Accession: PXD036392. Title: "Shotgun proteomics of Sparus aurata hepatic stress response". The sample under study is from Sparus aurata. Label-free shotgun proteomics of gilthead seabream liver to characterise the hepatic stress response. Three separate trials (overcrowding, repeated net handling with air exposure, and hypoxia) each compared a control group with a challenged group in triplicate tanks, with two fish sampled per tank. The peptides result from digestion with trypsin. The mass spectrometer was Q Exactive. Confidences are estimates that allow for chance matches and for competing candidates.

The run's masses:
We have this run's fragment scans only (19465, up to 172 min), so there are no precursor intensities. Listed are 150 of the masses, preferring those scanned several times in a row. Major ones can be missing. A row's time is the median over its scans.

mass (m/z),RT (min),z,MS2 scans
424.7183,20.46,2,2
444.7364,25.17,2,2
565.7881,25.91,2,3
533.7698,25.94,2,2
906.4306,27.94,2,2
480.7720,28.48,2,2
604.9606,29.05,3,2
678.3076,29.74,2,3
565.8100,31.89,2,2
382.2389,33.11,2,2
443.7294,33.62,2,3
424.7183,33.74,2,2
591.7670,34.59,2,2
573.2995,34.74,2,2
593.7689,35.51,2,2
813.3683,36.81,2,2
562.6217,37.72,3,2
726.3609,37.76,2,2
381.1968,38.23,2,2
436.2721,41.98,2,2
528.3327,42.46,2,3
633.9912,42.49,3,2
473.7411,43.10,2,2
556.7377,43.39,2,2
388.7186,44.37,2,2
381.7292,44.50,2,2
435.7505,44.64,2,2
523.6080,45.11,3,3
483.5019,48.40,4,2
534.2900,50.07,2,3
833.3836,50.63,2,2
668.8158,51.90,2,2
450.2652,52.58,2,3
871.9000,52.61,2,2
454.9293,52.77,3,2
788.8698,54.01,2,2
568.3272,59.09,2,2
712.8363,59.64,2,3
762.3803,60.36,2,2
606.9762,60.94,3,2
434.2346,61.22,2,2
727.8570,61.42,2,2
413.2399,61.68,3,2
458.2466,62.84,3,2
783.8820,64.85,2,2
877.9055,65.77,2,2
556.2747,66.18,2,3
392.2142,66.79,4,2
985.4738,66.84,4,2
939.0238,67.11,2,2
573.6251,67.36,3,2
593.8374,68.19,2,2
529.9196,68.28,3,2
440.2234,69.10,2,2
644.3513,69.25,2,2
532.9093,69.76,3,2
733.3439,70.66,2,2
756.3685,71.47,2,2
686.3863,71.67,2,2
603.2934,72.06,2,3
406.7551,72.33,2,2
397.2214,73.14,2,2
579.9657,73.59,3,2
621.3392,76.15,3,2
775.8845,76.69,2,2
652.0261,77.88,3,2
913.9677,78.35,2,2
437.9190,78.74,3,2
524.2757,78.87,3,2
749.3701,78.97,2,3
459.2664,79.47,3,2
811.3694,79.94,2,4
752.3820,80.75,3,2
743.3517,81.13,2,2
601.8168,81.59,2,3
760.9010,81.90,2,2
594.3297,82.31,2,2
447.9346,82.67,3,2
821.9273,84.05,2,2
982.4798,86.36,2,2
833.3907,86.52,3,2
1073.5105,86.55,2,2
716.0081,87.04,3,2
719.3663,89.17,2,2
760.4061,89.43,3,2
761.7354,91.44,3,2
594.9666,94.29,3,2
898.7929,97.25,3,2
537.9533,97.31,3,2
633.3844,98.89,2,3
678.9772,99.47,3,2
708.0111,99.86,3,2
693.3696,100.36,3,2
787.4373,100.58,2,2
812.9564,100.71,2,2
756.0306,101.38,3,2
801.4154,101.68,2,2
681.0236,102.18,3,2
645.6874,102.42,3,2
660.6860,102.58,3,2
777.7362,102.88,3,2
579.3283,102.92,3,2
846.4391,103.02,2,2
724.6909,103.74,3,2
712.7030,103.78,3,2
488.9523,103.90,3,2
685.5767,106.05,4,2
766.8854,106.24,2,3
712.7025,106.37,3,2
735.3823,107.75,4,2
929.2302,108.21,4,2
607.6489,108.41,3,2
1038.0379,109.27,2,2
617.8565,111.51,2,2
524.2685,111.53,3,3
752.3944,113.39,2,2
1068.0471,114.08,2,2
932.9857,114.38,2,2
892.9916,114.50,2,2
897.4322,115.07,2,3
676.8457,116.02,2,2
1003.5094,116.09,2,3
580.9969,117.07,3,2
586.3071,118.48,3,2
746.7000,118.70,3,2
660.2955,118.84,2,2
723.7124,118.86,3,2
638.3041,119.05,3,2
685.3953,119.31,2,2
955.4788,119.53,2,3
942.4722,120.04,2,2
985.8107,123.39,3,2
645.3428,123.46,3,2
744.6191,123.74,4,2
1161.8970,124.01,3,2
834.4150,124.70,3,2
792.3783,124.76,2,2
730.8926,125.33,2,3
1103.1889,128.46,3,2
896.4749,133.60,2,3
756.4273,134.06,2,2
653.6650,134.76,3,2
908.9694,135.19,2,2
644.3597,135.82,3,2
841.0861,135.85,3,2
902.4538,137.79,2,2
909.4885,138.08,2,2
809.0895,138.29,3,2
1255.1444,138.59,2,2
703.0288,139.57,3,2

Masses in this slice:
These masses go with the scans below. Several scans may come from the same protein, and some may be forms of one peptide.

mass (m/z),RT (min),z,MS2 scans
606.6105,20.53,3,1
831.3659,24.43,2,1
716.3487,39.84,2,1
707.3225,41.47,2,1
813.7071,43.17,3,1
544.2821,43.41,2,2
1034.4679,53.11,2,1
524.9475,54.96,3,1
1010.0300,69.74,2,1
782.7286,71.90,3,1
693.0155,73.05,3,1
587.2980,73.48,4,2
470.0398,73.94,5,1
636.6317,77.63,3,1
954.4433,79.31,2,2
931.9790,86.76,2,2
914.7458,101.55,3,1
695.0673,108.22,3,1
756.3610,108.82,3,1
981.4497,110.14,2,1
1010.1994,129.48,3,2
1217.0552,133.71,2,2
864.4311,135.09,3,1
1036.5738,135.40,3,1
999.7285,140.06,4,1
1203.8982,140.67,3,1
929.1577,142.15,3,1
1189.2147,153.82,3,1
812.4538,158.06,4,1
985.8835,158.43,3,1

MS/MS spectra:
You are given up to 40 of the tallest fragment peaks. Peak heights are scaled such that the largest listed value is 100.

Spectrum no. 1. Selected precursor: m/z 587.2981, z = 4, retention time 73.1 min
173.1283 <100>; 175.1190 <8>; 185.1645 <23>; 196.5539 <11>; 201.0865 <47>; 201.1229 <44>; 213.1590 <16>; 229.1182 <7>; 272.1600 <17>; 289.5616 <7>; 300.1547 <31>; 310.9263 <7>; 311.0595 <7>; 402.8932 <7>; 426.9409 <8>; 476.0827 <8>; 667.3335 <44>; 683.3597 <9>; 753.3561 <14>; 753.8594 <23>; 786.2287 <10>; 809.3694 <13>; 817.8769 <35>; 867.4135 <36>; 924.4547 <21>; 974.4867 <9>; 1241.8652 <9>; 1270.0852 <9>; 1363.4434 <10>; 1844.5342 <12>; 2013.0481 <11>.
Labelled peaks:
| m/z | ion |
|---|---|
| 175.1190 | y1 |
| 683.3597 | y6 |
| 667.3335 | y11²⁺ |
| 753.3561 | y13²⁺ |
| 817.8769 | y14²⁺ |
| 867.4135 | y15²⁺ |
| 201.1229 | b2 |
| 272.1600 | b3 |
| 809.3694 | y14-NH3²⁺ |
| 173.1283 | a2 |
| 185.1645 | internal VL-CO |
| 201.0865 | internal AE |
| 213.1590 | internal VL |
| 229.1182 | internal EV |
| 300.1547 | internal AEV |
| 753.8594 | y13²⁺ M+1 |
Assignment: SLAEVLVEGDHRGHYSHGLNR
Assignment confidence: 90%
Alternative assignments: none
From: Uncharacterized oxidoreductase YjmC-like (LOC115587339, A0A671UD72)

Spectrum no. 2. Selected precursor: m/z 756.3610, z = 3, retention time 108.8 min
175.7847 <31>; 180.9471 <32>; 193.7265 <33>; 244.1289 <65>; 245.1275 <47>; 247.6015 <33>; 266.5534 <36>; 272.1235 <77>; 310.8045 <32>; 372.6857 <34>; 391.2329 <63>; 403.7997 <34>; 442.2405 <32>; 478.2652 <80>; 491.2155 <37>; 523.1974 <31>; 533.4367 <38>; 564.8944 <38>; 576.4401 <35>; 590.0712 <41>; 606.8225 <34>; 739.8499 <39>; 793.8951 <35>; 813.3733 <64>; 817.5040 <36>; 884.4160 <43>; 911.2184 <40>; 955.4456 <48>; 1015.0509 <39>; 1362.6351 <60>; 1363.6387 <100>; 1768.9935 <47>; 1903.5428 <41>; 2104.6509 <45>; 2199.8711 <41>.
Labelled peaks:
| m/z | ion |
|---|---|
| 391.2329 | y3 |
| 478.2652 | y4 |
| 813.3733 | y7 |
| 884.4160 | y8 |
| 955.4456 | y9 |
| 1362.6351 | y12 |
| 272.1235 | b3 |
| 244.1289 | a3 |
| 1363.6387 | y12 M+1 |
Assignment: DGVQYVDKPFYAAGYDSPFK
Assignment confidence: 90%
Alternative assignments: none
From: Heme binding protein 2 (HEBP2, A0A671XDL5)

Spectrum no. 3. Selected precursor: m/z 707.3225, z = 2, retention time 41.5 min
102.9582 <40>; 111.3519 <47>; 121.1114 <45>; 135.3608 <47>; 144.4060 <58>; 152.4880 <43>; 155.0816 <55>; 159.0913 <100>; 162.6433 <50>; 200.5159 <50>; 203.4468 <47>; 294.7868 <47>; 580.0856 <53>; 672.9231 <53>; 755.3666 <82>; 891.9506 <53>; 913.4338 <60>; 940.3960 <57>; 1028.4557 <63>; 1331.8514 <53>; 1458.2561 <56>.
Labelled peaks:
| m/z | ion |
|---|---|
| 755.3666 | y6 |
| 913.4338 | y8 |
| 1028.4557 | y9 |
| 159.0913 | Imm-W |
Assignment: QAWDGTYSQTTR
Assignment confidence: 90%
Alternative assignments: none
From: TAP binding protein (tapasin), tandem duplicate 1 (tapbp.1, A0A671TGC6)

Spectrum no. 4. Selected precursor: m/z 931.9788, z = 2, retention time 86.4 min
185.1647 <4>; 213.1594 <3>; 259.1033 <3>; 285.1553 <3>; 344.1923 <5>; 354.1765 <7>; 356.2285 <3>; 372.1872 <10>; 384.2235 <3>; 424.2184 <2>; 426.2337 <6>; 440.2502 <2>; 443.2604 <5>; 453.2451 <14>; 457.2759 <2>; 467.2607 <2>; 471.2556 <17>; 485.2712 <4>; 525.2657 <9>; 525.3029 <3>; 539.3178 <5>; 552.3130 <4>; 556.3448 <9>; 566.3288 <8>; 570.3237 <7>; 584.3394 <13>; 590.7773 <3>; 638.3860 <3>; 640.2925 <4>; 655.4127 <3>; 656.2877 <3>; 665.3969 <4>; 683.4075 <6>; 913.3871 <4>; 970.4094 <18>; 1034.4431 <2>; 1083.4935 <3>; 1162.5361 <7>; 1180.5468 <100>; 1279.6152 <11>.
Labelled peaks:
| m/z | ion |
|---|---|
| 424.2184 | y4 |
| 525.2657 | y5 |
| 640.2925 | y6 |
| 913.3871 | y9 |
| 970.4094 | y10 |
| 1083.4935 | y11 |
| 1180.5468 | y12 |
| 590.7773 | y12²⁺ |
| 1279.6152 | y13 |
| 213.1594 | b2 |
| 471.2556 | b6 |
| 584.3394 | b7 |
| 683.4075 | b8 |
| 1162.5361 | y12-H2O |
| 453.2451 | b6-H2O |
| 566.3288 | b7-H2O |
| 665.3969 | b8-H2O |
| 185.1647 | a2 |
| 443.2604 | a6 |
| 556.3448 | a7 |
| 655.4127 | a8 |
| 259.1033 | internal SGGG |
| 285.1553 | internal GGGL |
Assignment: VLSGGGLVPIGGSEDTGGYK
Assignment confidence: 99%
Alternative assignments: none
From: Uncharacterized oxidoreductase YjmC-like (LOC115587339, A0A671UD72)

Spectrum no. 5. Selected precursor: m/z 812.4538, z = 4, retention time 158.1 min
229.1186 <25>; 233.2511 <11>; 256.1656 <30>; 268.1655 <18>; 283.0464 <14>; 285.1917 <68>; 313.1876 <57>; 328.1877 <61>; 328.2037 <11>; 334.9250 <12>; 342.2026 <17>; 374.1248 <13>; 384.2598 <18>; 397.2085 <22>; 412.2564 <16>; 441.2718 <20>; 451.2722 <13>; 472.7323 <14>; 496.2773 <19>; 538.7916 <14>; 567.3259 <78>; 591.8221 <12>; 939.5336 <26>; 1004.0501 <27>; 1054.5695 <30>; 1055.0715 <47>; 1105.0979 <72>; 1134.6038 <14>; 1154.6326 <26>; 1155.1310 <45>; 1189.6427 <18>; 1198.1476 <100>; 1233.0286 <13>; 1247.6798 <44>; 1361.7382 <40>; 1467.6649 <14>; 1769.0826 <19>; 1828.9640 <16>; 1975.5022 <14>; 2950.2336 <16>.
Labelled peaks:
| m/z | ion |
|---|---|
| 567.3259 | y4 |
| 1004.0501 | y17²⁺ |
| 1054.5695 | y18²⁺ |
| 1105.0979 | y19²⁺ |
| 1154.6326 | y20²⁺ |
| 1198.1476 | y21²⁺ |
| 1247.6798 | y22²⁺ |
| 1361.7382 | y24²⁺ |
| 313.1876 | b4 |
| 412.2564 | b5 |
| 1189.6427 | y21-NH3²⁺ |
| 285.1917 | a4 |
| 384.2598 | a5 |
| 229.1186 | internal LD |
| 256.1656 | internal VGV |
| 328.1877 | internal VLD |
| 342.2026 | internal LDI |
| 441.2718 | internal VLDI |
| 1055.0715 | y18²⁺ M+1 |
| 1155.1310 | y20²⁺ M+1 |
Assignment: GVGVVLDIVSVTTESLLQALRDVLSDTRYK
Assignment confidence: 90%
Alternative assignments: none
From: glucuronosyltransferase (LOC115573261, A0A671YTP2)

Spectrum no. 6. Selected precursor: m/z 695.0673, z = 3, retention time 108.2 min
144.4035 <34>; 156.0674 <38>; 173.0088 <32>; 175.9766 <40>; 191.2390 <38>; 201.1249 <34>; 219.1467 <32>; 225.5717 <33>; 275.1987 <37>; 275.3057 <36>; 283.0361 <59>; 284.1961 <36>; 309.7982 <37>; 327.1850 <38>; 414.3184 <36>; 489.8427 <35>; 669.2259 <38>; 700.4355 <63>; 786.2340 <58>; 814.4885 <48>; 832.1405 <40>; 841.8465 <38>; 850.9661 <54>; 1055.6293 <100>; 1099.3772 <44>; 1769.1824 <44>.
Labelled peaks:
| m/z | ion |
|---|---|
| 814.4885 | y8 |
| 1055.6293 | y11 |
| 850.9661 | y18²⁺ |
| 284.1961 | b3 |
Assignment: VAIVTASTDGIGLAAAQALGKR
Assignment confidence: 60%
Alternative assignments: none
From: Dehydrogenase/reductase (SDR family) member 4 (dhrs4, A0A671UR37), if the peptide is right

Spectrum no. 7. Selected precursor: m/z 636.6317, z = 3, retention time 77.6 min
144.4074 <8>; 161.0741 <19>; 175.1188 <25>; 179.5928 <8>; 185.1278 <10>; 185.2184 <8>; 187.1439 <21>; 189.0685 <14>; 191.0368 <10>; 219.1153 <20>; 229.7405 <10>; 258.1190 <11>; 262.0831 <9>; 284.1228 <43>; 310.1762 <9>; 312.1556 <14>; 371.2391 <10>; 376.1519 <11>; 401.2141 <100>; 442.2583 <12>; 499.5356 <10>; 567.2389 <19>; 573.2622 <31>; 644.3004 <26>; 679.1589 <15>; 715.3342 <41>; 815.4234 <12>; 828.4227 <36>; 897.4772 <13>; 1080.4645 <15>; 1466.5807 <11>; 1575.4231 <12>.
Labelled peaks:
| m/z | ion |
|---|---|
| 175.1188 | y1 |
| 401.2141 | y3 |
| 573.2622 | y5 |
| 644.3004 | y6 |
| 715.3342 | y7 |
| 828.4227 | y8 |
| 189.0685 | b2 |
| 1080.4645 | b11 |
| 161.0741 | a2 |
| 185.1278 | internal LA |
| 284.1228 | internal PAD |
| 567.2389 | internal PADPDA |
Assignment: GMEPADPDAPVLAAGDPER
Assignment confidence: 90%
Alternative assignments: none
From: Uncharacterized oxidoreductase YjmC-like (LOC115587339, A0A671UD72)

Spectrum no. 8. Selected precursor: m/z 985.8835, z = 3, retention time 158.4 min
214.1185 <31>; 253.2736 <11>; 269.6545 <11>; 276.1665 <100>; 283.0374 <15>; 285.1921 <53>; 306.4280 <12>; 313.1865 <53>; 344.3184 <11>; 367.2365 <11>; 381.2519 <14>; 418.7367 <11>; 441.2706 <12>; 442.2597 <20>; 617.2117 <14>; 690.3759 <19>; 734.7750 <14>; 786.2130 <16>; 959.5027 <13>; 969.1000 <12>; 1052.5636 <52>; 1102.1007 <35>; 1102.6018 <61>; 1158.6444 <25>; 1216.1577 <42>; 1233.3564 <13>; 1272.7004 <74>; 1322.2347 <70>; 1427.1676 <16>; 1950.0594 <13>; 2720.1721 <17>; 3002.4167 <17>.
Relative to scan 5, the neutral mass is about 291.16 Da lighter. Shared peaks include that scan's b4. Shifted by that mass, divided by the ion's charge: that scan's y4 to 276.1665 (y2 here), y19²⁺ to 959.5027 (y17²⁺ here), y21²⁺ to 1052.5636 (y19²⁺ here), y22²⁺ to 1102.1007 (y20²⁺ here), y24²⁺ to 1216.1577 (y22²⁺ here).
Labelled peaks:
| m/z | ion |
|---|---|
| 276.1665 | y2 |
| 690.3759 | y6 |
| 959.5027 | y17²⁺ |
| 1052.5636 | y19²⁺ |
| 1102.1007 | y20²⁺ |
| 1158.6444 | y21²⁺ |
| 1216.1577 | y22²⁺ |
| 1272.7004 | y23²⁺ |
| 1322.2347 | y24²⁺ |
| 214.1185 | b3 |
| 313.1865 | b4 |
| 285.1921 | a4 |
| 441.2706 | internal VLDI |
| 1102.6018 | y20²⁺ M+1 |
Assignment: GVGVVLDIVSVTTESLLQALRDVLSDTR
Assignment confidence: 90%
Alternative assignments: none
From: glucuronosyltransferase (LOC115573261, A0A671YTP2)

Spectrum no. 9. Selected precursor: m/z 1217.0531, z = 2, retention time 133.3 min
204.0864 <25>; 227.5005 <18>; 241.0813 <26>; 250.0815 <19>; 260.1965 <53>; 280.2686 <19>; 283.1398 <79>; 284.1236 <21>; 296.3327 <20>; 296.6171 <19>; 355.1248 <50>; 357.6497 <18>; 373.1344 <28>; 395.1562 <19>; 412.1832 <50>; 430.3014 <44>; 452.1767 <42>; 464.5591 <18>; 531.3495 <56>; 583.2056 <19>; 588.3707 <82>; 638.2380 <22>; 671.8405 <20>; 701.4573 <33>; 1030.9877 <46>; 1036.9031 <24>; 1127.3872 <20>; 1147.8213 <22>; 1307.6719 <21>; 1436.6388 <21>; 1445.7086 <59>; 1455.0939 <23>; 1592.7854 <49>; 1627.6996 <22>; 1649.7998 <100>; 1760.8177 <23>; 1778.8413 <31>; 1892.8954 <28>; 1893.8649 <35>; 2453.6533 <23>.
Labelled peaks:
| m/z | ion |
|---|---|
| 260.1965 | y2 |
| 1436.6388 | y15 |
| 412.1832 | b4 |
| 395.1562 | b4-NH3 |
Assignment: ANEPTHFTVDC[Carbamidomethyl]SGAGDGDVSVGIK
Assignment confidence: 50%
Alternative assignments: ANPETHFTVDC[Carbamidomethyl]SGAGDGDVSVGIK (10%)
The order of two neighbouring residues is in doubt.
From: Filamin B (FLNB, A0A671XU40), if the peptide is right

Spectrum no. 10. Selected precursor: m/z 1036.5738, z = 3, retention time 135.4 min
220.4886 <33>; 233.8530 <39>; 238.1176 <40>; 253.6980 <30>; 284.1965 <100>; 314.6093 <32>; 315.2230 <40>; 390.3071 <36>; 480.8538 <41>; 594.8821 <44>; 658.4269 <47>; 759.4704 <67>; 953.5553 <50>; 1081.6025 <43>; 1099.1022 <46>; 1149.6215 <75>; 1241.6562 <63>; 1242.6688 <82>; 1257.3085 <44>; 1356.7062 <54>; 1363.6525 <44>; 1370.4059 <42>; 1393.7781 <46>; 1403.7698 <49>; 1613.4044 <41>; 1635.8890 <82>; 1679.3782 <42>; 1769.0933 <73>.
Labelled peaks:
| m/z | ion |
|---|---|
| 658.4269 | y6 |
| 759.4704 | y7 |
| 953.5553 | y9 |
| 1081.6025 | y10 |
| 1393.7781 | y13 |
| 1635.8890 | y15 |
| 1241.6562 | y23²⁺ |
| 284.1965 | b3 |
| 1403.7698 | y27-H2O²⁺ |
| 1242.6688 | b13-H2O |
| 1356.7062 | b14-NH3 |
Assignment: IAVLGATGQTGQYLVNQALQQGHTVTAIVR
Assignment confidence: 90%
Alternative assignments: none
From: Flavin reductase (NADPH)-like (LOC115582435, A0A671UB46)

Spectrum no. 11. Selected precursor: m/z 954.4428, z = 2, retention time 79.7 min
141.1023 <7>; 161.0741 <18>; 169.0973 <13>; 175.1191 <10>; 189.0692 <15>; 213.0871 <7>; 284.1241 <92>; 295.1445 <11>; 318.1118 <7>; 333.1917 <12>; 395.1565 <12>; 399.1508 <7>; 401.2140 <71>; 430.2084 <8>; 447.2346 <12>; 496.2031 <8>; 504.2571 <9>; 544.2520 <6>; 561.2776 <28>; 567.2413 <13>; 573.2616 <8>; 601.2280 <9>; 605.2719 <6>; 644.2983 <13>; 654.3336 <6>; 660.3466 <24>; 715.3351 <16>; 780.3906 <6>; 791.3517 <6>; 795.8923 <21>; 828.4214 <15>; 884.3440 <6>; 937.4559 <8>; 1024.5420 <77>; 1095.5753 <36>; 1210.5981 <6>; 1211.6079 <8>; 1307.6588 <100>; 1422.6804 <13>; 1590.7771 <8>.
The same neutral mass as scan 7, in a different charge state, but 2 min later. Shared peaks include that scan's b2, y1, y3, y5, y6, y7 and y8.
Labelled peaks:
| m/z | ion |
|---|---|
| 175.1191 | y1 |
| 401.2140 | y3 |
| 573.2616 | y5 |
| 644.2983 | y6 |
| 715.3351 | y7 |
| 828.4214 | y8 |
| 1024.5420 | y10 |
| 1095.5753 | y11 |
| 1210.5981 | y12 |
| 1307.6588 | y13 |
| 654.3336 | y13²⁺ |
| 1422.6804 | y14 |
| 1590.7771 | y16 |
| 795.8923 | y16²⁺ |
| 189.0692 | b2 |
| 318.1118 | b3 |
| 601.2280 | b6 |
| 884.3440 | b9 |
| 504.2571 | y10-NH3²⁺ |
| 161.0741 | a2 |
| 141.1023 | internal PA-CO |
| 169.0973 | internal PA |
| 213.0871 | internal DP |
| 284.1241 | internal PAD |
| 399.1508 | internal ADPD |
| 496.2031 | internal PADPD |
| 567.2413 | internal PADPDA |
| 1211.6079 | y12 M+1 |
Assignment: GMEPADPDAPVLAAGDPER
Assignment confidence: 99%
Alternative assignments: none
From: Uncharacterized oxidoreductase YjmC-like (LOC115587339, A0A671UD72)

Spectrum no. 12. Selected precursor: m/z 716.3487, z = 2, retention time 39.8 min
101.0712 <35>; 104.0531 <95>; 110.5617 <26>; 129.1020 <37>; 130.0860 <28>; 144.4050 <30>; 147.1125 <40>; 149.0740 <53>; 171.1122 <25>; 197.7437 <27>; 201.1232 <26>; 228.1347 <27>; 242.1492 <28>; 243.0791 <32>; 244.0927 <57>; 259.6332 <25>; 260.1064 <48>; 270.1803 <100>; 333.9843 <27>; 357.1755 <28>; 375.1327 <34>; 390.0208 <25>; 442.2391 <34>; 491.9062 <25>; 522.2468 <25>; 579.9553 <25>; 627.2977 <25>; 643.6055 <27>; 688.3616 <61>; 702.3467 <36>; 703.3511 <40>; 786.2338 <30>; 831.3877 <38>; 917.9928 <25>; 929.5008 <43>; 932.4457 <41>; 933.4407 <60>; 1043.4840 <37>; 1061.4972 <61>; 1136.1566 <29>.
Labelled peaks:
| m/z | ion |
|---|---|
| 147.1125 | y1 |
| 688.3616 | y6 |
| 929.5008 | y8 |
| 260.1064 | b2 |
| 375.1327 | b3 |
| 129.1020 | y1-H2O |
| 130.0860 | y1-NH3 |
| 243.0791 | b2-NH3 |
| 357.1755 | internal DQL |
| 101.0712 | Imm-Q |
| 104.0531 | Imm-M |
Assignment: MQDQLQAQDLNK
Assignment confidence: 90%
Alternative assignments: none
From: EH-domain containing 3 (EHD3, A0A671X5F6)

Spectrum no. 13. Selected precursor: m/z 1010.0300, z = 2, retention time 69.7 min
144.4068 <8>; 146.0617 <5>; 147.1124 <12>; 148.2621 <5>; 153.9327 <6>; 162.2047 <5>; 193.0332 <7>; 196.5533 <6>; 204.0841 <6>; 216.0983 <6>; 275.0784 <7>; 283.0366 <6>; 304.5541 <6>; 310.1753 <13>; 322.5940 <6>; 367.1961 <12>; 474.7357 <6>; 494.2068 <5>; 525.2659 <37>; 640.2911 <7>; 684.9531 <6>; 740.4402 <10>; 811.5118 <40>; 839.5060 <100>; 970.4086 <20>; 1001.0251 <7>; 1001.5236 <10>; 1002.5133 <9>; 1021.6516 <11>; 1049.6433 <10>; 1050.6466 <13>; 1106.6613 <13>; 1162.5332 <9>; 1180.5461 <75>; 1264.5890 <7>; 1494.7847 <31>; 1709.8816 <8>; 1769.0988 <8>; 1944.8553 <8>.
Compared with scan 4, the neutral mass is about 156.10 Da heavier. Shared peaks include that scan's y5, y6, y10 and y12. Shifted by that mass: that scan's b7 to 740.4402 (b8 here), b8 to 839.5060 (b9 here).
Labelled peaks:
| m/z | ion |
|---|---|
| 147.1124 | y1 |
| 310.1753 | y2 |
| 367.1961 | y3 |
| 525.2659 | y5 |
| 640.2911 | y6 |
| 970.4086 | y10 |
| 1180.5461 | y12 |
| 740.4402 | b8 |
| 839.5060 | b9 |
| 1049.6433 | b11 |
| 1106.6613 | b12 |
| 1494.7847 | b16 |
| 1709.8816 | b19 |
| 1162.5332 | y12-H2O |
| 811.5118 | a9 |
| 1021.6516 | a11 |
| 1001.0251 | precursor-H2O²⁺ |
| 216.0983 | internal TGG |
| 1001.5236 | precursor-H2O²⁺ M+1 |
Assignment: RVLSGGGLVPIGGSEDTGGYK
Assignment confidence: 90%
Alternative assignments: none
From: Uncharacterized oxidoreductase YjmC-like (LOC115587339, A0A671UD72)

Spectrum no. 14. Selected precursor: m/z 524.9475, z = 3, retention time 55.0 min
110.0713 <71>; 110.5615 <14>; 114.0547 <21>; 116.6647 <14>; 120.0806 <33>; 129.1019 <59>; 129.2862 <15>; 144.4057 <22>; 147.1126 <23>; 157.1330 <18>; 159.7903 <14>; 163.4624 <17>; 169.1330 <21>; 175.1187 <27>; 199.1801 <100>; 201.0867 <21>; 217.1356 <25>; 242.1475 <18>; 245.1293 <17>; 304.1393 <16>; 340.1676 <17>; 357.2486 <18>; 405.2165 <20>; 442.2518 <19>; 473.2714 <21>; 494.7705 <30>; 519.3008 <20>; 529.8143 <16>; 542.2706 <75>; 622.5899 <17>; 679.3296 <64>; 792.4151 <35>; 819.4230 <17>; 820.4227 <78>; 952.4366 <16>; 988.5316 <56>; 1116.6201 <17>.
Labelled peaks:
| m/z | ion |
|---|---|
| 175.1187 | y1 |
| 542.2706 | y4 |
| 679.3296 | y5 |
| 340.1676 | y5²⁺ |
| 792.4151 | y6 |
| 988.5316 | y8 |
| 494.7705 | y8²⁺ |
| 1116.6201 | y9 |
| 114.0547 | b1 |
| 110.0713 | Imm-H |
| 120.0806 | Imm-F |
Assignment: [Acetyl]-ANQTKPVLHGYFR
Assignment confidence: 99%
Alternative assignments: none
From: Maleylacetoacetate isomerase (GSTZ1, A0A671U8C5)

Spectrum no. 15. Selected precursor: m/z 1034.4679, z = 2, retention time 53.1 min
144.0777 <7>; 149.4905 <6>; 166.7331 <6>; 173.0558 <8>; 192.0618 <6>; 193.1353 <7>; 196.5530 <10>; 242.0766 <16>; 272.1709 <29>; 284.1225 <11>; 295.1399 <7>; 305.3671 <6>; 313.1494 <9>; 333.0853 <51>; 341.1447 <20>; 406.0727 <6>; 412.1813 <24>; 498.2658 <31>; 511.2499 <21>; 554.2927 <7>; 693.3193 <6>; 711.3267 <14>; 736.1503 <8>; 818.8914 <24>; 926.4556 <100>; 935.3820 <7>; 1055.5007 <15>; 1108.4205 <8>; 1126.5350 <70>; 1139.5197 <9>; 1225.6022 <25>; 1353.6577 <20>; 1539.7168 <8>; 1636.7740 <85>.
Labelled peaks:
| m/z | ion |
|---|---|
| 272.1709 | y2 |
| 498.2658 | y4 |
| 926.4556 | y8 |
| 1055.5007 | y9 |
| 1126.5350 | y10 |
| 1225.6022 | y11 |
| 1353.6577 | y12 |
| 1539.7168 | y14 |
| 1636.7740 | y15 |
| 818.8914 | y15²⁺ |
| 173.0558 | b2 |
| 333.0853 | b3 |
| 711.3267 | y6-NH3 |
| 284.1225 | internal PGE |
| 412.1813 | internal PGEQ |
| 511.2499 | internal PGEQV |
Assignment: GDC[Carbamidomethyl]VPGEQVAEPTTEPEPR
Assignment confidence: 99%
Alternative assignments: none
From: Protein AMBP (LOC115593154, A0A671WGZ9)

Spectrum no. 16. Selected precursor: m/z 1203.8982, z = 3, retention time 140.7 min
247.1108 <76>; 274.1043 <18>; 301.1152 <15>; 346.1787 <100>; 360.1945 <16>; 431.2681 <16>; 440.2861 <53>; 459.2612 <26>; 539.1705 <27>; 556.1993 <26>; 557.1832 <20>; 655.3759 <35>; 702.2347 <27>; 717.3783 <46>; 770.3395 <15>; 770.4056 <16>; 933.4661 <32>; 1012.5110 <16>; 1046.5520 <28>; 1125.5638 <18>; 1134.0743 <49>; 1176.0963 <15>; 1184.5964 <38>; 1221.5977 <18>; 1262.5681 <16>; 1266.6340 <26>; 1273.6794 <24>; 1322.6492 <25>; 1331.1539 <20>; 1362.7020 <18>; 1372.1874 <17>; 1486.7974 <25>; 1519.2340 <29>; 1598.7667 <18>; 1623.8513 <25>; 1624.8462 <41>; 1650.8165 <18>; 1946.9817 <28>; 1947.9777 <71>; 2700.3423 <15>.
Labelled peaks:
| m/z | ion |
|---|---|
| 440.2861 | y4 |
| 655.3759 | y6 |
| 770.4056 | y7 |
| 933.4661 | y8 |
| 1046.5520 | y9 |
| 1273.6794 | y11 |
| 1486.7974 | y13 |
| 1623.8513 | y14 |
| 1134.0743 | y20²⁺ |
| 1184.5964 | y21²⁺ |
| 301.1152 | b3 |
| 1125.5638 | y20-NH3²⁺ |
| 1176.0963 | y21-NH3²⁺ |
| 556.1993 | b6-H2O |
| 557.1832 | b6-NH3 |
| 274.1043 | internal DGT |
| 346.1787 | internal TPF |
| 1624.8462 | y14 M+1 |
Assignment: DNADGTYNVEYTPFENGVHNVQVLYDNTPVPK
Assignment confidence: 90%
Alternative assignments: none
From: Filamin B (FLNB, A0A671XU40)

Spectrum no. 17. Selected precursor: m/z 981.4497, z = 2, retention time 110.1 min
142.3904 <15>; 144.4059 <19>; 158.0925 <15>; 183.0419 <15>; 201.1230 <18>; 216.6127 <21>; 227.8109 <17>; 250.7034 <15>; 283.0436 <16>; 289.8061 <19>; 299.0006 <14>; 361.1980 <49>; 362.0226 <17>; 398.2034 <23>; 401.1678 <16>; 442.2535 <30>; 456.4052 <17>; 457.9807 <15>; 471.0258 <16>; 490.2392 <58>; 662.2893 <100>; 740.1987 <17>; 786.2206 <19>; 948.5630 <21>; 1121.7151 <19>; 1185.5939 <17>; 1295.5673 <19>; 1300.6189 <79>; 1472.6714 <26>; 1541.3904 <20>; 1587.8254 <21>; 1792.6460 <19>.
Labelled peaks:
| m/z | ion |
|---|---|
| 361.1980 | y2 |
| 490.2392 | y3 |
| 662.2893 | y5 |
| 201.1230 | b2 |
| 1185.5939 | b9 |
| 1300.6189 | b10 |
| 1472.6714 | b12 |
| 158.0925 | y1-NH3 |
| 401.1678 | internal LDGD |
Assignment: TVYFREEFLDGDEWR
Assignment confidence: 85%
Alternative assignments: none
From: Calreticulin (calr3b, A0A671YW03)

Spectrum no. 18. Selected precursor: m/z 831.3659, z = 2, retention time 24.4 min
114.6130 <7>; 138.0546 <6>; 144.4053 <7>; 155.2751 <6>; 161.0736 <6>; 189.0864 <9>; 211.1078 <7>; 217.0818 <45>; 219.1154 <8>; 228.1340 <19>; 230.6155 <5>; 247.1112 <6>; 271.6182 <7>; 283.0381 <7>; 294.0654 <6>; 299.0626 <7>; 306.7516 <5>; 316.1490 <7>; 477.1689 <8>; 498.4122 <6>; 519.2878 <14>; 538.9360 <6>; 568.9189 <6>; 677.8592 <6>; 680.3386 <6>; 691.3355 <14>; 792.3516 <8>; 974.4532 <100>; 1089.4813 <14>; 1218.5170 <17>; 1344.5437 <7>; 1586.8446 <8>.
Labelled peaks:
| m/z | ion |
|---|---|
| 519.2878 | y5 |
| 691.3355 | y7 |
| 974.4532 | y10 |
| 1089.4813 | y11 |
| 1218.5170 | y12 |
| 217.0818 | b2 |
| 316.1490 | b3 |
| 189.0864 | a2 |
| 228.1340 | internal VQ |
Assignment: SEVQEDPGEGDGSTVR
Assignment confidence: 90%
Alternative assignments: none
From: E3 ubiquitin-protein ligase pellino homolog 2-like (LOC115574323, A0A671YNX0)

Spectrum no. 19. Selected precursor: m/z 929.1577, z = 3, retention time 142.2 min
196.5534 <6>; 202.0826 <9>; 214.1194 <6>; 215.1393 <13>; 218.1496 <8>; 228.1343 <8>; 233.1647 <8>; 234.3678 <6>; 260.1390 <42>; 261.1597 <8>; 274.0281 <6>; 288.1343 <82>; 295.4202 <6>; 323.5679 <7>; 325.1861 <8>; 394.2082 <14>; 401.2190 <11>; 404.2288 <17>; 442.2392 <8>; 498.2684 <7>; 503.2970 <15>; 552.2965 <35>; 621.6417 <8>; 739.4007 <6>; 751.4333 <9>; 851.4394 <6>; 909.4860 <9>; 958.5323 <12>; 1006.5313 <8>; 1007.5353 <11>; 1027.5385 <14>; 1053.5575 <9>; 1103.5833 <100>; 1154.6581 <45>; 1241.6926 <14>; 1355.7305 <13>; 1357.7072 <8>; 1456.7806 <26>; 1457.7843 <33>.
Labelled peaks:
| m/z | ion |
|---|---|
| 909.4860 | y8 |
| 1006.5313 | y9 |
| 1103.5833 | y10 |
| 552.2965 | y10²⁺ |
| 1357.7072 | y27²⁺ |
| 214.1194 | b3 |
| 498.2684 | b7 |
| 1027.5385 | b12 |
| 325.1861 | internal PLN |
Assignment: AAAAGGVTTIVDMPLNSIPPTTTLGNFR
Assignment confidence: 90%
Alternative assignments: none
From: allantoinase (zgc:103559, A0A671VRV0)

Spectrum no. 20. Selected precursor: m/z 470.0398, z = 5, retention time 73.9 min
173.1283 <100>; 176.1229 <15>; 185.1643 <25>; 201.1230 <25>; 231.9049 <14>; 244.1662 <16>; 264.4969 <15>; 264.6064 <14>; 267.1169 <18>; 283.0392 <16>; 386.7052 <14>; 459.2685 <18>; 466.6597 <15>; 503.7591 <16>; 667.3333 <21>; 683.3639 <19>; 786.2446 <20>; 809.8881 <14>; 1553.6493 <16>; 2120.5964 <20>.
The same neutral mass as scan 1, in a different charge state. Recurring here: scan 1's b2, y6 and y11²⁺.
Labelled peaks:
| m/z | ion |
|---|---|
| 459.2685 | y4 |
| 683.3639 | y6 |
| 667.3333 | y11²⁺ |
| 201.1230 | b2 |
| 173.1283 | a2 |
| 244.1662 | a3 |
Assignment: SLAEVLVEGDHRGHYSHGLNR
Assignment confidence: 60%
Alternative assignments: none
From: Uncharacterized oxidoreductase YjmC-like (LOC115587339, A0A671UD72), if the peptide is right

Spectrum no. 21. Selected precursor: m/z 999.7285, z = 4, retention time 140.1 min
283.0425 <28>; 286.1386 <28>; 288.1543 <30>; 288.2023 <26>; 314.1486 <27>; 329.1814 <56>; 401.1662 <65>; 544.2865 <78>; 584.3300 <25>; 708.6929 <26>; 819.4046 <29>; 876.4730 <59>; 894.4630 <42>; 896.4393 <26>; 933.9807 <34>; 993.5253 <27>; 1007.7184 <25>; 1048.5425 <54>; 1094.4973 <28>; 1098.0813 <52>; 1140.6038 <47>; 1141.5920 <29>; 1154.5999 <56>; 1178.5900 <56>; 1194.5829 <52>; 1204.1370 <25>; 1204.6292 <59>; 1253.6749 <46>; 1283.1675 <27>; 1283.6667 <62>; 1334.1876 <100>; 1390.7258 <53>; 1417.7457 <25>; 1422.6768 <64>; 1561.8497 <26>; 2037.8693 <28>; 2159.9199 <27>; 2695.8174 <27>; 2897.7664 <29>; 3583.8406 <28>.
Labelled peaks: no ion series assigned
Assignment: none found

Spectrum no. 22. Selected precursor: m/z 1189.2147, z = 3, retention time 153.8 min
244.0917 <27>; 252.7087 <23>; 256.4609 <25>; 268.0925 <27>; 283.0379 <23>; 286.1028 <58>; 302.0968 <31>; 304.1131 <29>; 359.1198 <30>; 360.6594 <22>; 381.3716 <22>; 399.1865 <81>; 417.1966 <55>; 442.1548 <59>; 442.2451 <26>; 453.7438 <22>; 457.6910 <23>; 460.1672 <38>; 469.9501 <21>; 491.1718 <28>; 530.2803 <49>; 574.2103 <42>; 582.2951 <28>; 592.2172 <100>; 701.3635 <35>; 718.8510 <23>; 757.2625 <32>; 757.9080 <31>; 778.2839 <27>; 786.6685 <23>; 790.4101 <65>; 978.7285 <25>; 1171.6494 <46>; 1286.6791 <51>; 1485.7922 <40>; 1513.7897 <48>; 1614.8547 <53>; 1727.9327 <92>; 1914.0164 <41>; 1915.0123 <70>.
Labelled peaks:
| m/z | ion |
|---|---|
| 491.1718 | y5 |
| 592.2172 | y6 |
| 778.2839 | y8 |
| 304.1131 | b3 |
| 417.1966 | b4 |
| 530.2803 | b5 |
| 1171.6494 | b10 |
| 1286.6791 | b11 |
| 1513.7897 | b13 |
| 1614.8547 | b14 |
| 1727.9327 | b15 |
| 1914.0164 | b16 |
| 244.0917 | y2-H2O |
| 302.0968 | y3-NH3 |
| 574.2103 | y6-H2O |
| 286.1028 | b3-H2O |
| 399.1865 | b4-H2O |
| 359.1198 | internal GDGE |
| 1915.0123 | b16 M+1 |
Assignment: DSTLIMQLLRDNLTLWTSENQADEGETGDGEN
Assignment confidence: 90%
Alternative assignments: none
From: Tyrosine 3-monooxygenase/tryptophan 5-monooxygenase activation protein beta (YWHAB, A0A671XKB9)

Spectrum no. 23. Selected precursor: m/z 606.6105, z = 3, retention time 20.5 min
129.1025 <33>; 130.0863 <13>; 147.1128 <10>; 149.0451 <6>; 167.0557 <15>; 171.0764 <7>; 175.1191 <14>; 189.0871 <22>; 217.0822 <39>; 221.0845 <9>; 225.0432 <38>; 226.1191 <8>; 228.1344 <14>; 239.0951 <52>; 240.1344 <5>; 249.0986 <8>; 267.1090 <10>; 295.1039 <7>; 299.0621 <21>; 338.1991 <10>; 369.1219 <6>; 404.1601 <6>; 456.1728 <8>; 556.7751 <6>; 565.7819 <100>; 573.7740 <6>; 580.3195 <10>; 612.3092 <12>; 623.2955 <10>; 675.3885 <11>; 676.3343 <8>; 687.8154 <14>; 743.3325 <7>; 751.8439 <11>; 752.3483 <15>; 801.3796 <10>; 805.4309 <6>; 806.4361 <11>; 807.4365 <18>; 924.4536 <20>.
Labelled peaks:
| m/z | ion |
|---|---|
| 175.1191 | y1 |
| 675.3885 | y6 |
| 338.1991 | y6²⁺ |
| 565.7819 | y11²⁺ |
| 623.2955 | y12²⁺ |
| 687.8154 | y13²⁺ |
| 751.8439 | y14²⁺ |
| 801.3796 | y15²⁺ |
| 217.0822 | b2 |
| 556.7751 | y11-H2O²⁺ |
| 743.3325 | y14-NH3²⁺ |
| 189.0871 | a2 |
| 456.1728 | internal PGEGD |
| 752.3483 | y14²⁺ M+1 |
Assignment: SEVQEDPGEGDGSTVRR
Assignment confidence: 90%
Alternative assignments: none
From: E3 ubiquitin-protein ligase pellino homolog 2-like (LOC115574323, A0A671YNX0)

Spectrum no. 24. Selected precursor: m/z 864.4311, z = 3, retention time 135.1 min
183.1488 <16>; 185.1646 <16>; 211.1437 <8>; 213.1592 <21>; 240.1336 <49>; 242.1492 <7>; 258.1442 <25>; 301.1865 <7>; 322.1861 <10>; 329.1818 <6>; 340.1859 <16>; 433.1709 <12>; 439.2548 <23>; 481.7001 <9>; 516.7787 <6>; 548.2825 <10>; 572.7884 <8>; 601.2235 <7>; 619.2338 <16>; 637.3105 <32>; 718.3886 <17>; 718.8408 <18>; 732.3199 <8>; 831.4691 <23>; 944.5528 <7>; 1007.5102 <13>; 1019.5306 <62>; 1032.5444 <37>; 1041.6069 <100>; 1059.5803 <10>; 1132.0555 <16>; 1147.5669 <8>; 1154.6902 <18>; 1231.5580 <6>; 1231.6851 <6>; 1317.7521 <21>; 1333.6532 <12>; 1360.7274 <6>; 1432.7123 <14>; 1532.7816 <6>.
Labelled peaks:
| m/z | ion |
|---|---|
| 1032.5444 | y8 |
| 516.7787 | y8²⁺ |
| 1147.5669 | y9 |
| 1333.6532 | y10 |
| 1432.7123 | y11 |
| 1132.0555 | y19²⁺ |
| 258.1442 | b3 |
| 329.1818 | b4 |
| 240.1336 | b3-H2O |
| 301.1865 | a4 |
| 433.1709 | internal PGYD |
| 619.2338 | internal PGYDAD |
Assignment: GSLAPGYDADLVVWDPDREFQIK
Assignment confidence: 90%
Alternative assignments: none
From: allantoinase (zgc:103559, A0A671VRV0)
Another precursor seems to contribute: VIVHDDTLNHEYLPILGLPEFR (3+), giving b2 213.1592, y2 322.1861, y4 548.2825, y6 718.3886, y7 831.4691, y8 944.5528, b9 1007.5102, y9 1041.6069, y10 1154.6902, y11 1317.7521

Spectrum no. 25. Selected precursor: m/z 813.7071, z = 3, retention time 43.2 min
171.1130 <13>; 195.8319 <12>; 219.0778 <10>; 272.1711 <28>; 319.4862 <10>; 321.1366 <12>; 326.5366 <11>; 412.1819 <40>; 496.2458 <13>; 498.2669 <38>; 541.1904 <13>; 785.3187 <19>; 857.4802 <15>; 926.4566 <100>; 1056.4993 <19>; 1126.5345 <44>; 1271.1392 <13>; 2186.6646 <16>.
Relative to scan 15, the neutral mass is about 371.18 Da heavier. The peaks in common include that scan's y2, y4, y8 and y10.
Labelled peaks:
| m/z | ion |
|---|---|
| 272.1711 | y2 |
| 498.2669 | y4 |
| 926.4566 | y8 |
| 1126.5345 | y10 |
| 412.1819 | b4-NH3 |
| 785.3187 | b7-H2O |
| 171.1130 | internal VA |
Assignment: QDKGDC[Carbamidomethyl]VPGEQVAEPTTEPEPR
Assignment confidence: 60%
Alternative assignments: none
From: Protein AMBP (LOC115593154, A0A671WGZ9), if the peptide is right

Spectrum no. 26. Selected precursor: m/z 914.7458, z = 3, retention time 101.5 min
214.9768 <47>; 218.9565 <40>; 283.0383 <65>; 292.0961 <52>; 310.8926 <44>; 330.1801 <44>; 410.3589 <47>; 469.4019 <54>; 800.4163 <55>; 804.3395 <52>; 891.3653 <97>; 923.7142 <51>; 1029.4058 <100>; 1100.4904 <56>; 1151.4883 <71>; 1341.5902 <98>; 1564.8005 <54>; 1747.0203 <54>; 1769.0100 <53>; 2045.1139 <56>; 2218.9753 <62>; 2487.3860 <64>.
Labelled peaks:
| m/z | ion |
|---|---|
| 1029.4058 | y8 |
| 1341.5902 | y11 |
| 891.3653 | b8 |
| 1151.4883 | b10 |
| 2218.9753 | b19-NH3 |
Assignment: KC[Carbamidomethyl]DEMGGIPYHINVVNYMNEC[Carbamidomethyl]AK
Assignment confidence: 60%
Alternative assignments: none
From: Uncharacterized oxidoreductase YjmC-like (LOC115587339, A0A671UD72), if the peptide is right

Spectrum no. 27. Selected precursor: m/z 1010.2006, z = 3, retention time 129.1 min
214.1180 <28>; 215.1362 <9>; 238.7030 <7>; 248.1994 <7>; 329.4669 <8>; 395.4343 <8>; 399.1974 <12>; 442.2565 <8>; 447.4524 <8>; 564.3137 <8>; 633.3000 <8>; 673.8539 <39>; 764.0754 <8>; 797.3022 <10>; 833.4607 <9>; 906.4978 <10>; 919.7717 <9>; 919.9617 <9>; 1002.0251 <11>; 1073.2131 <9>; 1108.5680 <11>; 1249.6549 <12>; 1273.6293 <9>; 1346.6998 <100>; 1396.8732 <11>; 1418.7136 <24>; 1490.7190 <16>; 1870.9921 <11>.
Against scan 19, the neutral mass is about 243.13 Da heavier. Shared peaks include scan 19's b3. Shifted by that mass, divided by the ion's charge: scan 19's y9 to 1249.6549 (y11 here), y10 to 1346.6998 (y12 here), y10²⁺ to 673.8539 (y12²⁺ here).
Labelled peaks:
| m/z | ion |
|---|---|
| 1249.6549 | y11 |
| 1346.6998 | y12 |
| 673.8539 | y12²⁺ |
| 1870.9921 | y17 |
| 1108.5680 | y20²⁺ |
| 214.1180 | b3 |
| 399.1974 | b6 |
| 215.1362 | internal TI |
Assignment: AAAAGGVTTIVDMPLNSIPPTTTLGNFRDK
Assignment confidence: 60%
Alternative assignments: none
From: allantoinase (zgc:103559, A0A671VRV0), if the peptide is right

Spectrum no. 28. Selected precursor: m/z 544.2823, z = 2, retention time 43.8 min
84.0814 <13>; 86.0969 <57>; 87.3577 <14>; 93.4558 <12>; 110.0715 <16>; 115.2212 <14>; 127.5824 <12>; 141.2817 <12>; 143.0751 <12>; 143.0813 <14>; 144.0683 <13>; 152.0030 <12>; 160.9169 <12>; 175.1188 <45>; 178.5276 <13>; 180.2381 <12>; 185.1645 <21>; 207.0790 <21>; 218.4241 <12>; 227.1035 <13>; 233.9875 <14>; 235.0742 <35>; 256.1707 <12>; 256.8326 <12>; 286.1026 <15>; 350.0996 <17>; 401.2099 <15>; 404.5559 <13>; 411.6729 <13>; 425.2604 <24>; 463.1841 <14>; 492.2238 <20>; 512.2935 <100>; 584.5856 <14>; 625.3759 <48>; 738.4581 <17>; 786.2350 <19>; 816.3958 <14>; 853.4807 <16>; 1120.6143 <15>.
Labelled peaks:
| m/z | ion |
|---|---|
| 175.1188 | y1 |
| 425.2604 | y3 |
| 512.2935 | y4 |
| 625.3759 | y5 |
| 738.4581 | y6 |
| 853.4807 | y7 |
| 235.0742 | b2 |
| 350.0996 | b3 |
| 463.1841 | b4 |
| 286.1026 | b3-CH4SO |
| 207.0790 | a2 |
| 86.0969 | Imm-L/I |
| 110.0715 | Imm-H |
Assignment: M[Oxidation]SDLLSIHR
Assignment confidence: 99%
Alternative assignments: none
From: Uncharacterized oxidoreductase YjmC-like (LOC115587339, A0A671UD72)

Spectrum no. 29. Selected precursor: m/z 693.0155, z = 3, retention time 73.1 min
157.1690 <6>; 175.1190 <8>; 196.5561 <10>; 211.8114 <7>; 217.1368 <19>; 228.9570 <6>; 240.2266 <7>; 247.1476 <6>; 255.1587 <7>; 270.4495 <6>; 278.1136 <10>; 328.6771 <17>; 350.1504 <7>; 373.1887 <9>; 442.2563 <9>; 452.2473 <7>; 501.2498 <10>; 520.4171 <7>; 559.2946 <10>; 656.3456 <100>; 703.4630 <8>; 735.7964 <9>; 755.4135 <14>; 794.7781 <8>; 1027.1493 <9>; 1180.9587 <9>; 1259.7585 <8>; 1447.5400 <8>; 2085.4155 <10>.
Labelled peaks:
| m/z | ion |
|---|---|
| 175.1190 | y1 |
| 559.2946 | y4 |
| 656.3456 | y5 |
| 328.6771 | y5²⁺ |
| 755.4135 | y6 |
| 373.1887 | b3 |
| 501.2498 | b4 |
| 217.1368 | a2 |
| 278.1136 | internal YN |
Assignment: MIQQVMVYNNTVPQQQR
Assignment confidence: 90%
Alternative assignments: none
From: Ketohexokinase (KHK, A0A671UQB6)

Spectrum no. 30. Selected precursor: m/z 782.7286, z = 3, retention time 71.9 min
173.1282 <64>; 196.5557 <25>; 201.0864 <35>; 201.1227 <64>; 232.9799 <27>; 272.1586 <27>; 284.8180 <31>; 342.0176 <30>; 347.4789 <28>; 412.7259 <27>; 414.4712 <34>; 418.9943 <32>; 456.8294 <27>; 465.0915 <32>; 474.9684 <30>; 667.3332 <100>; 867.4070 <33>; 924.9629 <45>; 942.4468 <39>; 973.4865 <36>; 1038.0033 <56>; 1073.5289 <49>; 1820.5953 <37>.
The same neutral mass as scan 1, in a different charge state. Recurring here: scan 1's b2, b3, y11²⁺ and y15²⁺.
Labelled peaks:
| m/z | ion |
|---|---|
| 667.3332 | y11²⁺ |
| 867.4070 | y15²⁺ |
| 973.4865 | y17²⁺ |
| 1038.0033 | y18²⁺ |
| 1073.5289 | y19²⁺ |
| 201.1227 | b2 |
| 272.1586 | b3 |
| 173.1282 | a2 |
| 201.0864 | internal AE |
Assignment: SLAEVLVEGDHRGHYSHGLNR
Assignment confidence: 90%
Alternative assignments: none
From: Uncharacterized oxidoreductase YjmC-like (LOC115587339, A0A671UD72)

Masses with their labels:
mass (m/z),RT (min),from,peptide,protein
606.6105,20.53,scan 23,SEVQEDPGEGDGSTVRR,E3 ubiquitin-protein ligase pellino homolog 2-like (A0A671YNX0)
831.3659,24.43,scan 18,SEVQEDPGEGDGSTVR,E3 ubiquitin-protein ligase pellino homolog 2-like (A0A671YNX0)
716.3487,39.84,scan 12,MQDQLQAQDLNK,EHD3
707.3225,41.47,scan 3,QAWDGTYSQTTR,tapbp.1
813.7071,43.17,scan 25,QDKGDC[Carbamidomethyl]VPGEQVAEPTTEPEPR (uncertain),"Protein AMBP (A0A671WGZ9), if the peptide is right"
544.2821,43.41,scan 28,M[Oxidation]SDLLSIHR,Uncharacterized oxidoreductase YjmC-like (A0A671UD72)
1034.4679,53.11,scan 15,GDC[Carbamidomethyl]VPGEQVAEPTTEPEPR,Protein AMBP (A0A671WGZ9)
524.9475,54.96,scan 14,[Acetyl]-ANQTKPVLHGYFR,GSTZ1
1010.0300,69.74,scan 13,RVLSGGGLVPIGGSEDTGGYK,Uncharacterized oxidoreductase YjmC-like (A0A671UD72)
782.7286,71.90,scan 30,SLAEVLVEGDHRGHYSHGLNR,Uncharacterized oxidoreductase YjmC-like (A0A671UD72)
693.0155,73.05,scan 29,MIQQVMVYNNTVPQQQR,KHK
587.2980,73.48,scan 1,SLAEVLVEGDHRGHYSHGLNR,Uncharacterized oxidoreductase YjmC-like (A0A671UD72)
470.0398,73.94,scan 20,SLAEVLVEGDHRGHYSHGLNR (uncertain),"Uncharacterized oxidoreductase YjmC-like (A0A671UD72), if the peptide is right"
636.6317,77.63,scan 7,GMEPADPDAPVLAAGDPER,Uncharacterized oxidoreductase YjmC-like (A0A671UD72)
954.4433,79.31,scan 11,GMEPADPDAPVLAAGDPER,Uncharacterized oxidoreductase YjmC-like (A0A671UD72)
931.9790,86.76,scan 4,VLSGGGLVPIGGSEDTGGYK,Uncharacterized oxidoreductase YjmC-like (A0A671UD72)
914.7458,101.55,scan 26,KC[Carbamidomethyl]DEMGGIPYHINVVNYMNEC[Carbamidomethyl]AK (uncertain),"Uncharacterized oxidoreductase YjmC-like (A0A671UD72), if the peptide is right"
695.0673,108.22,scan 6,VAIVTASTDGIGLAAAQALGKR (uncertain),"dhrs4, if the peptide is right"
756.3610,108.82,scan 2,DGVQYVDKPFYAAGYDSPFK,HEBP2
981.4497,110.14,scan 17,TVYFREEFLDGDEWR,calr3b
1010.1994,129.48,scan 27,AAAAGGVTTIVDMPLNSIPPTTTLGNFRDK (uncertain),"allantoinase (A0A671VRV0), if the peptide is right"
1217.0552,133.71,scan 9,ANEPTHFTVDC[Carbamidomethyl]SGAGDGDVSVGIK (uncertain),"FLNB, if the peptide is right"
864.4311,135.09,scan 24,GSLAPGYDADLVVWDPDREFQIK,allantoinase (A0A671VRV0)
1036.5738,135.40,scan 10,IAVLGATGQTGQYLVNQALQQGHTVTAIVR,Flavin reductase (NADPH)-like (A0A671UB46)
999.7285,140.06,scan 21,unassigned,-
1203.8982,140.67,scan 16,DNADGTYNVEYTPFENGVHNVQVLYDNTPVPK,FLNB
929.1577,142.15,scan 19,AAAAGGVTTIVDMPLNSIPPTTTLGNFR,allantoinase (A0A671VRV0)
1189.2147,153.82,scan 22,DSTLIMQLLRDNLTLWTSENQADEGETGDGEN,YWHAB
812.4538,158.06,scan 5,GVGVVLDIVSVTTESLLQALRDVLSDTRYK,glucuronosyltransferase (A0A671YTP2)
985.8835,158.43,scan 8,GVGVVLDIVSVTTESLLQALRDVLSDTR,glucuronosyltransferase (A0A671YTP2)

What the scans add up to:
- Scans 1, 4, 7, 11, 13, 28 and 30: 5 peptides of Uncharacterized oxidoreductase YjmC-like (LOC115587339, A0A671UD72). These scans cover residues 31-51, 216-236 and 292-319 of its 362 residues. Scans 20 and 26 may belong here too.
- Scans 5 and 8: 2 peptides of glucuronosyltransferase (LOC115573261, A0A671YTP2). These scans cover residues 397-426 of its 513 residues.
- Scans 18 and 23: 2 peptides of E3 ubiquitin-protein ligase pellino homolog 2-like (LOC115574323, A0A671YNX0). These scans cover residues 326-342 of its 428 residues.
- Scans 19 and 24: 2 peptides of allantoinase (zgc:103559, A0A671VRV0). These scans cover residues 97-124 and 391-413 of its 471 residues. Scan 27 may belong here too.